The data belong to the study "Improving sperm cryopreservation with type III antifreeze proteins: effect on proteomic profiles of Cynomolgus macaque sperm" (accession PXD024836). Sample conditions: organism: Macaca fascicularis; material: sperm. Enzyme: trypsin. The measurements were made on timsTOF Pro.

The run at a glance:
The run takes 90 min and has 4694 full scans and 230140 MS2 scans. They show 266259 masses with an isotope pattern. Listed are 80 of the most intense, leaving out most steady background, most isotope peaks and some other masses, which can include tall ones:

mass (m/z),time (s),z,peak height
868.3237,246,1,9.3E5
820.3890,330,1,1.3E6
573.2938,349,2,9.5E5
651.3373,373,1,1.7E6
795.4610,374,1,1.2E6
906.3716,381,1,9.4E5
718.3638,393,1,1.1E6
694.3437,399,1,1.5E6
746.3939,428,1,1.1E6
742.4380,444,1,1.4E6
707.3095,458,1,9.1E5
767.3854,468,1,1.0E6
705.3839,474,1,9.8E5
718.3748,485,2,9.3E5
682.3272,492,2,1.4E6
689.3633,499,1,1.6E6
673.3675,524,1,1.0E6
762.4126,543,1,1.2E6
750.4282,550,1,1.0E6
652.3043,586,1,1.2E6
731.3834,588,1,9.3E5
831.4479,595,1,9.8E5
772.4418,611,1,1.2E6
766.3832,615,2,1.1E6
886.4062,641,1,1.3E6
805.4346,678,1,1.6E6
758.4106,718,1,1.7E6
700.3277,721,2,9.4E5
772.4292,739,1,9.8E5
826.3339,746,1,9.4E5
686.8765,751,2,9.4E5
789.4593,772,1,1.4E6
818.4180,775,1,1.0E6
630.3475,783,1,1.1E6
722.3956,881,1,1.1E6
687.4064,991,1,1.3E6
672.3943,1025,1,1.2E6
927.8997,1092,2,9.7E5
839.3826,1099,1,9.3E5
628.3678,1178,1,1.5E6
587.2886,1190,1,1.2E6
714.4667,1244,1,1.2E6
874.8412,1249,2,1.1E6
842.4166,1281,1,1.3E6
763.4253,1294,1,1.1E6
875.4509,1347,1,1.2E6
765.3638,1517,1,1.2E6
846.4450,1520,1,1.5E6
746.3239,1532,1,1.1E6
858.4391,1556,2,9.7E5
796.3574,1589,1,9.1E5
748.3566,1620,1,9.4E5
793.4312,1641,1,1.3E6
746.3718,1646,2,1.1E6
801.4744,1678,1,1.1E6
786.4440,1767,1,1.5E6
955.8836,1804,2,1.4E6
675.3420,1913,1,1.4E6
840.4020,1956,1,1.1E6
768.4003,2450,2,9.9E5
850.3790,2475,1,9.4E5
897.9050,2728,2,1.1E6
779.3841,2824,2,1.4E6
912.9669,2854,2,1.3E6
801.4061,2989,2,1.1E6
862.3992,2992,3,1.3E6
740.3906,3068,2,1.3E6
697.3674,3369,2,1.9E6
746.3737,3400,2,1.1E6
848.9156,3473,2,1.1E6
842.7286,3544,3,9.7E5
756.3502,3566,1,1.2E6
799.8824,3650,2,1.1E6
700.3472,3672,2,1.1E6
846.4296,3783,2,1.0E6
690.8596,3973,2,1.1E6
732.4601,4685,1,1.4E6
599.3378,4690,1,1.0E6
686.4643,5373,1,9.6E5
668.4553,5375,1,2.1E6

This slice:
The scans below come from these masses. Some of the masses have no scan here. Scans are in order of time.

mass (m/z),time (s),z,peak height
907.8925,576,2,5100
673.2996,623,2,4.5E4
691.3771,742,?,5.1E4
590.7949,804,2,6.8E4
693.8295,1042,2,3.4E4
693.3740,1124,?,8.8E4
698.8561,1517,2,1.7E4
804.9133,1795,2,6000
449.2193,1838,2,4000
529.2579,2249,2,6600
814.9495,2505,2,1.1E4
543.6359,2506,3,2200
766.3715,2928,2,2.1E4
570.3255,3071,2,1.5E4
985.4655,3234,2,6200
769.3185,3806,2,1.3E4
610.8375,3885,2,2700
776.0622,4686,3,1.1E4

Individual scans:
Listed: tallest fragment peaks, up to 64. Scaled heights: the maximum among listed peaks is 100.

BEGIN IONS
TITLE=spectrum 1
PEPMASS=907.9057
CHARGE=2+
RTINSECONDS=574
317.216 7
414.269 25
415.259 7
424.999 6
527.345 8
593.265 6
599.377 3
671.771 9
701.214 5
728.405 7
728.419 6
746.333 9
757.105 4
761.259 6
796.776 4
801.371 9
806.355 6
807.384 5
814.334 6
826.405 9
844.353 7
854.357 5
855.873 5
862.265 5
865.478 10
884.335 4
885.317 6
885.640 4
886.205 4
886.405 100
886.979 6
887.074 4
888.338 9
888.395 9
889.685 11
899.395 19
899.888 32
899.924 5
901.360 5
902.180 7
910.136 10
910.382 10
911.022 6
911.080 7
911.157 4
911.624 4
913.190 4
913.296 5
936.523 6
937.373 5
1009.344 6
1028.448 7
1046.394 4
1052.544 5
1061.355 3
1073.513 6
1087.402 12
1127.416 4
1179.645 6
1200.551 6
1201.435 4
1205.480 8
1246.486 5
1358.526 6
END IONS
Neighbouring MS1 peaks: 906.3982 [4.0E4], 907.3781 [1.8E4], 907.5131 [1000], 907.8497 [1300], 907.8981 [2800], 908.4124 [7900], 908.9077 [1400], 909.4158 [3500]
Top candidate: (+43.01)-SQC(+57.02)GC(+57.02)KDAHGGSIPLGK
Confidence: 0.80
Next best: other (0.20)
Peak identities: 317.216 y3, 414.269 y4, 728.419 y8, 806.355 b15++, 862.265 b7-NH3, 865.478 y9, 899.395 prec-NH3++, 936.523 y10, 1087.402 b9, 1179.645 y12, 1201.435 b11

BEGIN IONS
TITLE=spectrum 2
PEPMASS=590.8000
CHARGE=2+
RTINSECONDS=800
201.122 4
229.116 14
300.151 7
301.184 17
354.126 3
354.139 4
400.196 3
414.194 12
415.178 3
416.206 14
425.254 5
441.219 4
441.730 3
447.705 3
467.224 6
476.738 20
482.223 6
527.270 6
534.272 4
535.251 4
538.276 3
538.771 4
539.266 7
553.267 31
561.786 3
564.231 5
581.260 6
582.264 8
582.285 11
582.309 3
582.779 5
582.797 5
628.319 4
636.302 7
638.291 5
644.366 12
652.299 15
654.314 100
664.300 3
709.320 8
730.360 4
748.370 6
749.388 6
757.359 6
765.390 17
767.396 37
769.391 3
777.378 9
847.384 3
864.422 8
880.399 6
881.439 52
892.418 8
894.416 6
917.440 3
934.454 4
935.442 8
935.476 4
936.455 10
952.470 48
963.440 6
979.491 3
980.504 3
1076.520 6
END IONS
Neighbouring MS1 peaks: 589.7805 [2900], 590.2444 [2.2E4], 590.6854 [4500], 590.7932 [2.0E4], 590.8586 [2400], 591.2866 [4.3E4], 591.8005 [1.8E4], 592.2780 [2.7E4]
Top candidate: DLANITHDGPK
Confidence: 0.99
Next best: nothing close
Peak identities: 201.122 a2, 229.116 b2, 300.151 b3, 301.184 y3, 354.139 internal-THD, 414.194 b4, 416.206 y4, 441.219 y8++, 476.738 y9++, 527.270 b5, 535.251 y5-H2O, 553.267 y5, 582.285 prec-NH3++, 628.319 b6, 636.302 y6-H2O, 654.314 y6, 749.388 y7-H2O, 765.390 b7, 767.396 y7, 864.422 y8-NH3, 880.399 b8, 881.439 y8, 934.454 y9-H2O, 935.442 y9-NH3, 952.470 y9

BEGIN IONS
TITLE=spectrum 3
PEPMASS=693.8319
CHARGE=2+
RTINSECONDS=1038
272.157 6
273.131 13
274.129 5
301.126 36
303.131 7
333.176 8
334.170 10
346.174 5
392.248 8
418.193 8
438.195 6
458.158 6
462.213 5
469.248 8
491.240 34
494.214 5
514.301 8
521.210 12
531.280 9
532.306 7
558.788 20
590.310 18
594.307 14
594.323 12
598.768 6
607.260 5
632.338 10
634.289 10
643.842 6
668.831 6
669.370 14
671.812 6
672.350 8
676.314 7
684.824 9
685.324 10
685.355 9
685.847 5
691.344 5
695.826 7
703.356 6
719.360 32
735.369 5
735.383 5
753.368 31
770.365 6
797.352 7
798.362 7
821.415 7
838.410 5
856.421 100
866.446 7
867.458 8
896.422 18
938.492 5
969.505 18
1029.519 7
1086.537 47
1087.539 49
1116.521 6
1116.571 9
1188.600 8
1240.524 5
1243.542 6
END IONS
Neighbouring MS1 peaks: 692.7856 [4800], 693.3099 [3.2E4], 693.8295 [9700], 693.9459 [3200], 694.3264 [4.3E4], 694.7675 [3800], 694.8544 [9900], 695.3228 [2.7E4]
Top candidate: HYGYIYVGTGEK
Confidence: 0.99
Next best: nothing close
Peak identities: 273.131 a2, 301.126 b2, 333.176 y3, 334.170 internal-GYI, 491.240 y5, 521.210 b4, 590.310 y6, 634.289 b5, 684.824 prec-H2O++, 685.324 prec-NH3++, 735.369 y7-H2O, 753.368 y7, 797.352 b6, 866.446 y8, 896.422 b7, 1029.519 y9, 1086.537 y10, 1087.539 y10 M+1

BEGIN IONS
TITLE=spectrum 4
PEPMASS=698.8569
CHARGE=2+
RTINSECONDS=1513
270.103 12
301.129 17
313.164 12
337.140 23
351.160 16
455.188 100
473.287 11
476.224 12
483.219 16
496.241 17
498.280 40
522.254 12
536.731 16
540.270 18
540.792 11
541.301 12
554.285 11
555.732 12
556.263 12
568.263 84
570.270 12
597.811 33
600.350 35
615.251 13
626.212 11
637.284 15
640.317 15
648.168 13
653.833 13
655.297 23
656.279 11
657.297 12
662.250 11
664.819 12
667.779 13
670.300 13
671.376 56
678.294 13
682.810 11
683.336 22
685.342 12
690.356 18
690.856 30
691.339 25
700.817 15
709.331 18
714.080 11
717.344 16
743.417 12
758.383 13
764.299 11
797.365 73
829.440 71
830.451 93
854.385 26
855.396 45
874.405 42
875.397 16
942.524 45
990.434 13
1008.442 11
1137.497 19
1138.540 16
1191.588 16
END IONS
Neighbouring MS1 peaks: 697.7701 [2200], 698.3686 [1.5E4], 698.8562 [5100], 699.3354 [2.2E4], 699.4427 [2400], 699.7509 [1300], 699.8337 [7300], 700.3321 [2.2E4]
Top candidate: TTDHISAAGPWLK
Confidence: 0.99
Next best: nothing close
Peak identities: 455.188 b4, 476.224 b10++, 540.270 a5, 568.263 b5, 597.811 y11++, 600.350 y5, 637.284 b6-H2O, 655.297 b6, 671.376 y6, 797.365 b8, 829.440 y8, 854.385 b9, 942.524 y9, 1137.497 b11

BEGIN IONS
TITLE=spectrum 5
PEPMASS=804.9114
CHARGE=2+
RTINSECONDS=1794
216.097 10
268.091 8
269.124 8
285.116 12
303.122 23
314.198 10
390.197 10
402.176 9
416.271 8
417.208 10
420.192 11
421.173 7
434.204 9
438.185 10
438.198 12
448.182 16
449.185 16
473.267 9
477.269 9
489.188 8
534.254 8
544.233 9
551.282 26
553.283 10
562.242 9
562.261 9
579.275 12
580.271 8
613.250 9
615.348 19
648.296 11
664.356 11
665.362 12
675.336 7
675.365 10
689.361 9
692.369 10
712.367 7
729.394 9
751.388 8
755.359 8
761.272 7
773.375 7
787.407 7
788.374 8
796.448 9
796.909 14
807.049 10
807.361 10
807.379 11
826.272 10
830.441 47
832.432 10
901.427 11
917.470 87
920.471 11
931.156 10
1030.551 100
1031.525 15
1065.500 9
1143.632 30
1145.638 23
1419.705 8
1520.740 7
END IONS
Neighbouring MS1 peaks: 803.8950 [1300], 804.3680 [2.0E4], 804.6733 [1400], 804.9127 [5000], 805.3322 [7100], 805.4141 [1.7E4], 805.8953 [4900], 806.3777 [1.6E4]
Top candidate: TNSYLLSTNAQLQR
Confidence: 0.99
Next best: nothing close
Peak identities: 216.097 b2, 285.116 b3-H2O, 303.122 b3, 448.182 b4-H2O, 477.269 internal-SYLL, 562.242 b5-NH3, 579.275 b5, 615.348 y5, 664.356 a6, 675.336 b6-NH3, 692.369 b6, 712.367 y6-NH3, 729.394 y6, 830.441 y7, 917.470 y8, 1030.551 y9, 1065.500 b10, 1143.632 y10

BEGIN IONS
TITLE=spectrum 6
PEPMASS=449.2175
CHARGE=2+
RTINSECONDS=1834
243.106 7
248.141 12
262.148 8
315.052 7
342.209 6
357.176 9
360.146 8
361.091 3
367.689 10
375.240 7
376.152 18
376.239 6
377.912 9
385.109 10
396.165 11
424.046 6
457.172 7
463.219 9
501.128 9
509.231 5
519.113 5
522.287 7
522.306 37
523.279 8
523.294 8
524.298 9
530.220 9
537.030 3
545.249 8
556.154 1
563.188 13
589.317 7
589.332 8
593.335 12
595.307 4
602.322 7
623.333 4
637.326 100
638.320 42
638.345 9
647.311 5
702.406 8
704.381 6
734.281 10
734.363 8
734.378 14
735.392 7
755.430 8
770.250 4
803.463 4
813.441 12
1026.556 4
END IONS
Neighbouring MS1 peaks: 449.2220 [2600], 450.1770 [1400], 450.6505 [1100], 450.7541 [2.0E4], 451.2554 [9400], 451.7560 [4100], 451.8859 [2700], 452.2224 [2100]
Top candidate: YPDFLSR
Confidence: 0.90
Next best: nothing close
Peak identities: 262.148 y2, 367.689 y6++, 375.240 y3, 376.152 b3, 463.219 internal-DFLS, 522.306 y4, 637.326 y5, 734.378 y6

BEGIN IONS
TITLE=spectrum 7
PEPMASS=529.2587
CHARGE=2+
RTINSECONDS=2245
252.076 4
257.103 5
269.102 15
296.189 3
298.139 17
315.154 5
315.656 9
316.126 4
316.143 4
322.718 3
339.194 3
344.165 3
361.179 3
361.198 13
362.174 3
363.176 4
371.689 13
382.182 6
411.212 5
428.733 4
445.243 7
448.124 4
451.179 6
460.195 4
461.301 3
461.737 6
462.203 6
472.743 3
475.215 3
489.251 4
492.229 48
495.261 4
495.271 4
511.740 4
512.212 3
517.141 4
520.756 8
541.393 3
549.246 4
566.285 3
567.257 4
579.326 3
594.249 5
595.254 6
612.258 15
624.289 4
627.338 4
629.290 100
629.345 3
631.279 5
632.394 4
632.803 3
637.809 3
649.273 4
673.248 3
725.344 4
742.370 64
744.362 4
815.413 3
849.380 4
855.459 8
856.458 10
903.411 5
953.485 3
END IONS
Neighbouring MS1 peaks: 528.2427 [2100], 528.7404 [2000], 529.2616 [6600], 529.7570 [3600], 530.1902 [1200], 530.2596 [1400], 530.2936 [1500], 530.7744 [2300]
Top candidate: DSLLHMWR
Confidence: 0.98
Next best: nothing close
Peak identities: 269.102 internal-HM, 298.139 b3-H2O, 315.154 y4++, 316.143 b3, 344.165 y2-NH3, 361.198 y2, 363.176 y5-NH3++, 371.689 y5++, 382.182 internal-LHM, 411.212 b4-H2O, 475.215 y3-NH3, 492.229 y3, 495.271 internal-LLHM, 520.756 prec-NH3++, 566.285 b5, 612.258 y4-NH3, 629.290 y4, 725.344 y5-NH3, 742.370 y5, 855.459 y6

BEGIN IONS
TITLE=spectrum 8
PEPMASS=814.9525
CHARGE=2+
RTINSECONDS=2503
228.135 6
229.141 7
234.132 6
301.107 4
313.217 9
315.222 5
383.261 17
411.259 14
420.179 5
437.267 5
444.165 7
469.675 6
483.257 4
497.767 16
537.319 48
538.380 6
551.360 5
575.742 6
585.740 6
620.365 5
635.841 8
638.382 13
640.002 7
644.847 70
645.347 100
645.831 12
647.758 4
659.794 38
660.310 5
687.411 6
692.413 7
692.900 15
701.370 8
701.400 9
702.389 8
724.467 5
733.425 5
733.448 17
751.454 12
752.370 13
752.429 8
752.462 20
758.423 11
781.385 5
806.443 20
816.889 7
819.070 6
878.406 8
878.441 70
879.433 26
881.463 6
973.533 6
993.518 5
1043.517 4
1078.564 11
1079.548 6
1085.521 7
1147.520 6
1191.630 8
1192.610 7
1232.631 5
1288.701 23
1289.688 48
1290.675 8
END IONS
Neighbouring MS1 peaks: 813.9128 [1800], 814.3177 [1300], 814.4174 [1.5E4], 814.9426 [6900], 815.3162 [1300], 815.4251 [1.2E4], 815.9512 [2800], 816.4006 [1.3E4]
Top candidate: GGIIPISLPEDHRPK
Confidence: 0.99
Next best: nothing close
Peak identities: 228.135 b3, 411.259 internal-IPIS, 537.319 y4, 551.360 b6, 620.365 b7-H2O, 635.841 y11-H2O++, 638.382 b7, 644.847 y11++, 645.347 y11++ M+1, 701.400 y12++, 733.448 b8-H2O, 751.454 b8, 781.385 y6, 806.443 prec-NH3++, 878.441 y7, 973.533 y8-H2O, 1078.564 y9, 1191.630 y10, 1288.701 y11

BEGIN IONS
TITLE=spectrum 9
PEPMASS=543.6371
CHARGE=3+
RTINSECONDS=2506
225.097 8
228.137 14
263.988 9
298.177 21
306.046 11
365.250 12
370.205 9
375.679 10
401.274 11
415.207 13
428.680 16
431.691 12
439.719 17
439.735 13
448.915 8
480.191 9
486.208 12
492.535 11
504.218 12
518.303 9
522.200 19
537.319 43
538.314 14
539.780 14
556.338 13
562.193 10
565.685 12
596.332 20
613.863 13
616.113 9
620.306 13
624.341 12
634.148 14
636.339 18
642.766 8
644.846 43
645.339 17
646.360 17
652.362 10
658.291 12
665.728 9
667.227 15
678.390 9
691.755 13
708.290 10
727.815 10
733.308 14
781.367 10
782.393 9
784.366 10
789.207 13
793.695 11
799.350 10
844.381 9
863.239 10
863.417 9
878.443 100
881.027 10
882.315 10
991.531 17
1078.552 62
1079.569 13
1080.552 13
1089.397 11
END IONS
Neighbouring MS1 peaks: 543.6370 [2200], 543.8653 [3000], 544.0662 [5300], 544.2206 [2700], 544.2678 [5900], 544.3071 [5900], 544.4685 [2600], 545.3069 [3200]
Same neutral mass as scan 8, at another charge and at about the same time. The peaks in common include scan 8's b3, y4, y7, y9 and y11++.
Top candidate: GGIIPISLPEDHRPK
Confidence: 0.99
Next best: nothing close
Peak identities: 228.137 b3, 298.177 internal-PIS, 439.735 y7++, 537.319 y4, 539.780 y9++, 596.332 y10++, 636.339 y11-NH3++, 644.846 y11++, 652.362 y5, 878.443 y7, 991.531 y8, 1078.552 y9

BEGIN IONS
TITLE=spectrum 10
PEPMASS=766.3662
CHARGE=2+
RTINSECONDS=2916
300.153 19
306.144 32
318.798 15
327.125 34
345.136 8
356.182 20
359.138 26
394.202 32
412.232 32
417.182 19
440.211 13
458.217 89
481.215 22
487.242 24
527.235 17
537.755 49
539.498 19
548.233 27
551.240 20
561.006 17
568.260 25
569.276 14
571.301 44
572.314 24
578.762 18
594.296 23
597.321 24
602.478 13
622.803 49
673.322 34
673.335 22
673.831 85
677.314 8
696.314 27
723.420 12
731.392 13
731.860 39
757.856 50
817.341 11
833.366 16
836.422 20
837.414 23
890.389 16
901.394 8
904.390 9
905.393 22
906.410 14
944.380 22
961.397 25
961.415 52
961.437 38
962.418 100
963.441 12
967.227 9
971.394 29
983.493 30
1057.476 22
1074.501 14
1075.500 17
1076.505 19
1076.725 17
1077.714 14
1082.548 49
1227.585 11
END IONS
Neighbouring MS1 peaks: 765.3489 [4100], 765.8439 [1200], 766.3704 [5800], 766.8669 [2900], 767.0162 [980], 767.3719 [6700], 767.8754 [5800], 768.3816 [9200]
Top candidate: ADTGLLGAHFVC(+57.02)DR
Confidence: 0.99
Next best: nothing close
Peak identities: 327.125 b4-H2O, 345.136 b4, 440.211 b5-H2O, 458.217 b5, 481.215 y8++, 537.755 y9++, 571.301 b6, 594.296 y10++, 622.803 y11++, 673.335 y12++, 696.314 y5, 757.856 prec-NH3++, 833.366 y6, 836.422 b9, 904.390 y7, 944.380 y8-NH3, 961.437 y8, 983.493 b10, 1057.476 y9-NH3, 1074.501 y9, 1075.500 y9 M+1, 1076.505 y9 M+2, 1082.548 b11, 1227.585 y11-NH3

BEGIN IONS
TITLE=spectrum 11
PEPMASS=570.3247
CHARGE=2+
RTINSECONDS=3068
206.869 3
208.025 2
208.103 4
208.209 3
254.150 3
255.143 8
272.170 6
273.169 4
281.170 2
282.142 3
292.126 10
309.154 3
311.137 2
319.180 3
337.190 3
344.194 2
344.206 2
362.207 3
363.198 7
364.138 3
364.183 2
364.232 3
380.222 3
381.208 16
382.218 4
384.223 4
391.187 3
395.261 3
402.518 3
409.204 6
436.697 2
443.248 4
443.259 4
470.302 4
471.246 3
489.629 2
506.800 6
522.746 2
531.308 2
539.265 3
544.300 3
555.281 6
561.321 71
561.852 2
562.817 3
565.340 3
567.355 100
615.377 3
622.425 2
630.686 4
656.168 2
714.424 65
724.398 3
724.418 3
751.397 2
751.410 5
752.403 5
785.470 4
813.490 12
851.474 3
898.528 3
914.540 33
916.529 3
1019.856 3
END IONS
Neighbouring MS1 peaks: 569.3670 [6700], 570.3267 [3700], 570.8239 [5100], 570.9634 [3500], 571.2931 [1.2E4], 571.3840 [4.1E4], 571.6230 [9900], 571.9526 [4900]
Top candidate: QPTVFPVVPR
Confidence: 0.99
Next best: nothing close
Peak identities: 208.103 b2-H2O, 255.143 y2-NH3, 272.170 y2, 309.154 b3-H2O, 344.194 internal-VFP, 409.204 b4-NH3, 443.259 internal-VFPV, 470.302 y4, 555.281 b5-H2O, 561.321 prec-H2O++, 567.355 y5, 714.424 y6, 751.410 b7-H2O, 813.490 y7, 914.540 y8

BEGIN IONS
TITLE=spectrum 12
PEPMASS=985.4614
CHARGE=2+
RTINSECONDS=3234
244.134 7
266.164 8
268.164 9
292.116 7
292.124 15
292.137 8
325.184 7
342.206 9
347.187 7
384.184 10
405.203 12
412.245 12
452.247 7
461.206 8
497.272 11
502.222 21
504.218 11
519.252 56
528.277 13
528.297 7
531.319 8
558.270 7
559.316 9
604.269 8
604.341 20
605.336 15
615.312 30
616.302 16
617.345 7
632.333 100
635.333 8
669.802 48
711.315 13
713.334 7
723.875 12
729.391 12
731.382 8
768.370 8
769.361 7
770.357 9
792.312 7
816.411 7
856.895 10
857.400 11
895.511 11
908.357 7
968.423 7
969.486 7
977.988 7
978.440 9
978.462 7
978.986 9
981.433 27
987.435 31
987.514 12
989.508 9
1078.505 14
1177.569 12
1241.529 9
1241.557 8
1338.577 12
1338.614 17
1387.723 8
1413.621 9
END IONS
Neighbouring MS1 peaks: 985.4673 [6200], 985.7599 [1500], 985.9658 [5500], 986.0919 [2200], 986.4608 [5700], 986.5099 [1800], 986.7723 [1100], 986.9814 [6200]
Top candidate: YQLNLPPYPDTAC(+57.02)VYR
Confidence: 0.90
Next best: nothing close
Peak identities: 292.124 b2, 325.184 internal-NLP, 405.203 b3, 502.222 b4-NH3, 519.252 b4, 604.341 a5, 615.312 b5-NH3, 632.333 b5, 669.802 y11++, 729.391 b6, 769.361 y6, 981.433 y8, 989.508 b8, 1241.557 y10, 1338.614 y11

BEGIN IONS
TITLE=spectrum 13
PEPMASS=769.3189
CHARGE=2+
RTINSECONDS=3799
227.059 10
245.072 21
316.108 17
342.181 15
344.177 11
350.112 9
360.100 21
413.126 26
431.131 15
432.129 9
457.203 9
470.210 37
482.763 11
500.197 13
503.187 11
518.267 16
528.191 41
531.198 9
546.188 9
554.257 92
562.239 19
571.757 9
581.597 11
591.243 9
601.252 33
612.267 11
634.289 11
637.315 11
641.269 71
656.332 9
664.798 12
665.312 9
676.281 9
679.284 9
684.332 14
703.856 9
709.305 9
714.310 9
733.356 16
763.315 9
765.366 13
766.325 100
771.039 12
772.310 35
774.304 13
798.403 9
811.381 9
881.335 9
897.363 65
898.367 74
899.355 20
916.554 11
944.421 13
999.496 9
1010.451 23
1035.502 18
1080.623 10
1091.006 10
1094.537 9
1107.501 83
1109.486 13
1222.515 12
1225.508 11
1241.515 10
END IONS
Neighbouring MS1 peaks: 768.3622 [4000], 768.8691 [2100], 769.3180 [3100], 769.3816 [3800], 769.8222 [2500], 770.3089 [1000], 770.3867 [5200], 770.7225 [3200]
Top candidate: ADEDPIMGFHQMF
Confidence: 0.99
Next best: nothing close
Peak identities: 245.072 internal-DE, 316.108 b3, 342.181 internal-PIM, 360.100 internal-DED, 413.126 b4-H2O, 431.131 b4, 470.210 internal-GFHQ, 500.197 a5, 528.191 b5, 554.257 y9++, 562.239 y4, 641.269 b6, 676.281 y11++, 709.305 y5, 766.325 y6, 772.310 b7, 897.363 y7, 898.367 y7 M+1, 1010.451 y8, 1107.501 y9, 1222.515 y10, 1241.515 b11

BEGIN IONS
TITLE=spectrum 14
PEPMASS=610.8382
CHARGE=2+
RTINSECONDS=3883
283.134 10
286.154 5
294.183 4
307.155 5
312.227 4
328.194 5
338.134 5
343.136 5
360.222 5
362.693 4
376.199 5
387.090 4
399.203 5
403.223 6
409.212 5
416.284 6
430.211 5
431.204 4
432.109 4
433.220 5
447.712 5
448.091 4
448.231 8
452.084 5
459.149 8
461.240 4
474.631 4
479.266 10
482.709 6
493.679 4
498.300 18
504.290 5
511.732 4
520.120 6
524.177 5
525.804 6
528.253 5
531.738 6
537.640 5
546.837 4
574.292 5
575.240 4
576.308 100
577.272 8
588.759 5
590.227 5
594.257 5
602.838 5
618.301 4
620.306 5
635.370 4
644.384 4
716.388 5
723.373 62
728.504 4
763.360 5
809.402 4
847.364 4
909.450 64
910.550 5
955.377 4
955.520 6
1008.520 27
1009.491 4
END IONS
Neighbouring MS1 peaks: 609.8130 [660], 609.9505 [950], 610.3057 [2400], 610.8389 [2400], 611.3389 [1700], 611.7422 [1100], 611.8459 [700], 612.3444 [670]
Top candidate: VLVWFPGGAFK
Confidence: 0.99
Next best: nothing close
Peak identities: 286.154 internal-VW, 294.183 y2, 312.227 b3, 431.204 internal-WFP, 433.220 internal-VWF, 479.266 y5, 498.300 b4, 576.308 y6, 723.373 y7, 909.450 y8, 1008.520 y9

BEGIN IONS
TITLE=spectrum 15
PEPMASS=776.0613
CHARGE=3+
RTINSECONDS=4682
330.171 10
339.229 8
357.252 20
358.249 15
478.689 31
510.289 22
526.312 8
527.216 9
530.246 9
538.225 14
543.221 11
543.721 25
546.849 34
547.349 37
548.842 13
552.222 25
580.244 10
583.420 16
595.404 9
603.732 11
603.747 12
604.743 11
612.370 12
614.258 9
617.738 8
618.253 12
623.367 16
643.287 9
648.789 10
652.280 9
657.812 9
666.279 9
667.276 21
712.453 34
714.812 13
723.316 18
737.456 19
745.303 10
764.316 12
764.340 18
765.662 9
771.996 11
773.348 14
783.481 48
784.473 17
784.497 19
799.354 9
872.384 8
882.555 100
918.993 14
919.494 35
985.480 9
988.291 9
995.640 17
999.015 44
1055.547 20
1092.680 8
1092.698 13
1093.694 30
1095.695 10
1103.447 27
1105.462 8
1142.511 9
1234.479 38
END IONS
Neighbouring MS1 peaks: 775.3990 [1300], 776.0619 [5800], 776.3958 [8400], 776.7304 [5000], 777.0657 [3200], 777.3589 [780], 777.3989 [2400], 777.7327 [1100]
Top candidate: SEIC(+57.02)GANHSFMPIVAELIPLK
Confidence: 0.99
Next best: nothing close
Peak identities: 330.171 b3, 357.252 y3, 478.689 b9++, 510.289 internal-PIVAE, 543.221 b10-H2O++, 543.721 b10-NH3++, 546.849 y10++, 547.349 y10++ M+1, 552.222 b10++, 583.420 y5, 612.370 y11++, 617.738 b11++, 618.253 b6, 623.367 internal-PIVAEL, 666.279 b12++, 712.453 y6, 783.481 y7, 799.354 b15-NH3++, 872.384 b16++, 882.555 y8, 918.993 y17++, 985.480 b18++, 995.640 y9, 999.015 y18++, 1055.547 y19++, 1092.698 y10, 1103.447 b10, 1234.479 b11

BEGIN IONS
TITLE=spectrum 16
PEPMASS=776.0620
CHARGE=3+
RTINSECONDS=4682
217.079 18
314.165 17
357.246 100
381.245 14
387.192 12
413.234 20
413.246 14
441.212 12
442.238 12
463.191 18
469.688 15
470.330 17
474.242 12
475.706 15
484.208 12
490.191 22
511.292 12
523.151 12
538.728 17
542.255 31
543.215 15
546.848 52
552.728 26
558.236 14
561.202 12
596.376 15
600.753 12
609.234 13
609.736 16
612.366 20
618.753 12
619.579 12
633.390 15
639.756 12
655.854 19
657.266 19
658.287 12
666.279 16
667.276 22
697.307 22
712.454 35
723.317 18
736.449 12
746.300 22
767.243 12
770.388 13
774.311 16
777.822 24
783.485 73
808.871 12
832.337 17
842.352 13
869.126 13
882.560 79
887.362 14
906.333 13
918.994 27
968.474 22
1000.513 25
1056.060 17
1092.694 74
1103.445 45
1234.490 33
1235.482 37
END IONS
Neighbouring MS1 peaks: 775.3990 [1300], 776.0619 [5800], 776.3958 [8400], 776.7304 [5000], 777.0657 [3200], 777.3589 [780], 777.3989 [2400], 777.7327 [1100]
The same precursor as scan 15 and at about the same time. The peaks in common include that scan's y3, y6, y7, y8, y10, y10++, y11++ and y17++.
Top candidate: SEIC(+57.02)GANHSFMPIVAELIPLK
Confidence: 0.99
Next best: nothing close
Peak identities: 217.079 b2, 314.165 internal-AEL, 357.246 y3, 381.245 internal-PIVA, 413.234 internal-IVAE, 469.688 b9-H2O++, 470.330 y4, 490.191 b4, 543.215 b10-H2O++, 546.848 y10++, 609.234 b11-NH3++, 609.736 b11-NH3++ M+1, 612.366 y11++, 657.266 b12-H2O++, 666.279 b12++, 712.454 y6, 770.388 prec-NH3+++, 783.485 y7, 882.560 y8, 918.994 y17++, 1092.694 y10, 1103.445 b10, 1234.490 b11

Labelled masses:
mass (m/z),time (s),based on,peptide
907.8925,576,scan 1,(+43.01)-SQC(+57.02)GC(+57.02)KDAHGGSIPLGK (uncertain)
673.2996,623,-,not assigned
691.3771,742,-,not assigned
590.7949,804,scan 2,DLANITHDGPK
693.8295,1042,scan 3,HYGYIYVGTGEK
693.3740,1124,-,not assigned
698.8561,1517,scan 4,TTDHISAAGPWLK
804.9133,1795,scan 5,TNSYLLSTNAQLQR
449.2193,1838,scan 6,YPDFLSR
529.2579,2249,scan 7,DSLLHMWR
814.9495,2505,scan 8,GGIIPISLPEDHRPK
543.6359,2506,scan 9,GGIIPISLPEDHRPK
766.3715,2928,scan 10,ADTGLLGAHFVC(+57.02)DR
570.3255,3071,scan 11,QPTVFPVVPR
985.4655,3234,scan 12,YQLNLPPYPDTAC(+57.02)VYR
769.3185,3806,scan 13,ADEDPIMGFHQMF
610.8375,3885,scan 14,VLVWFPGGAFK
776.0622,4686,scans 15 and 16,SEIC(+57.02)GANHSFMPIVAELIPLK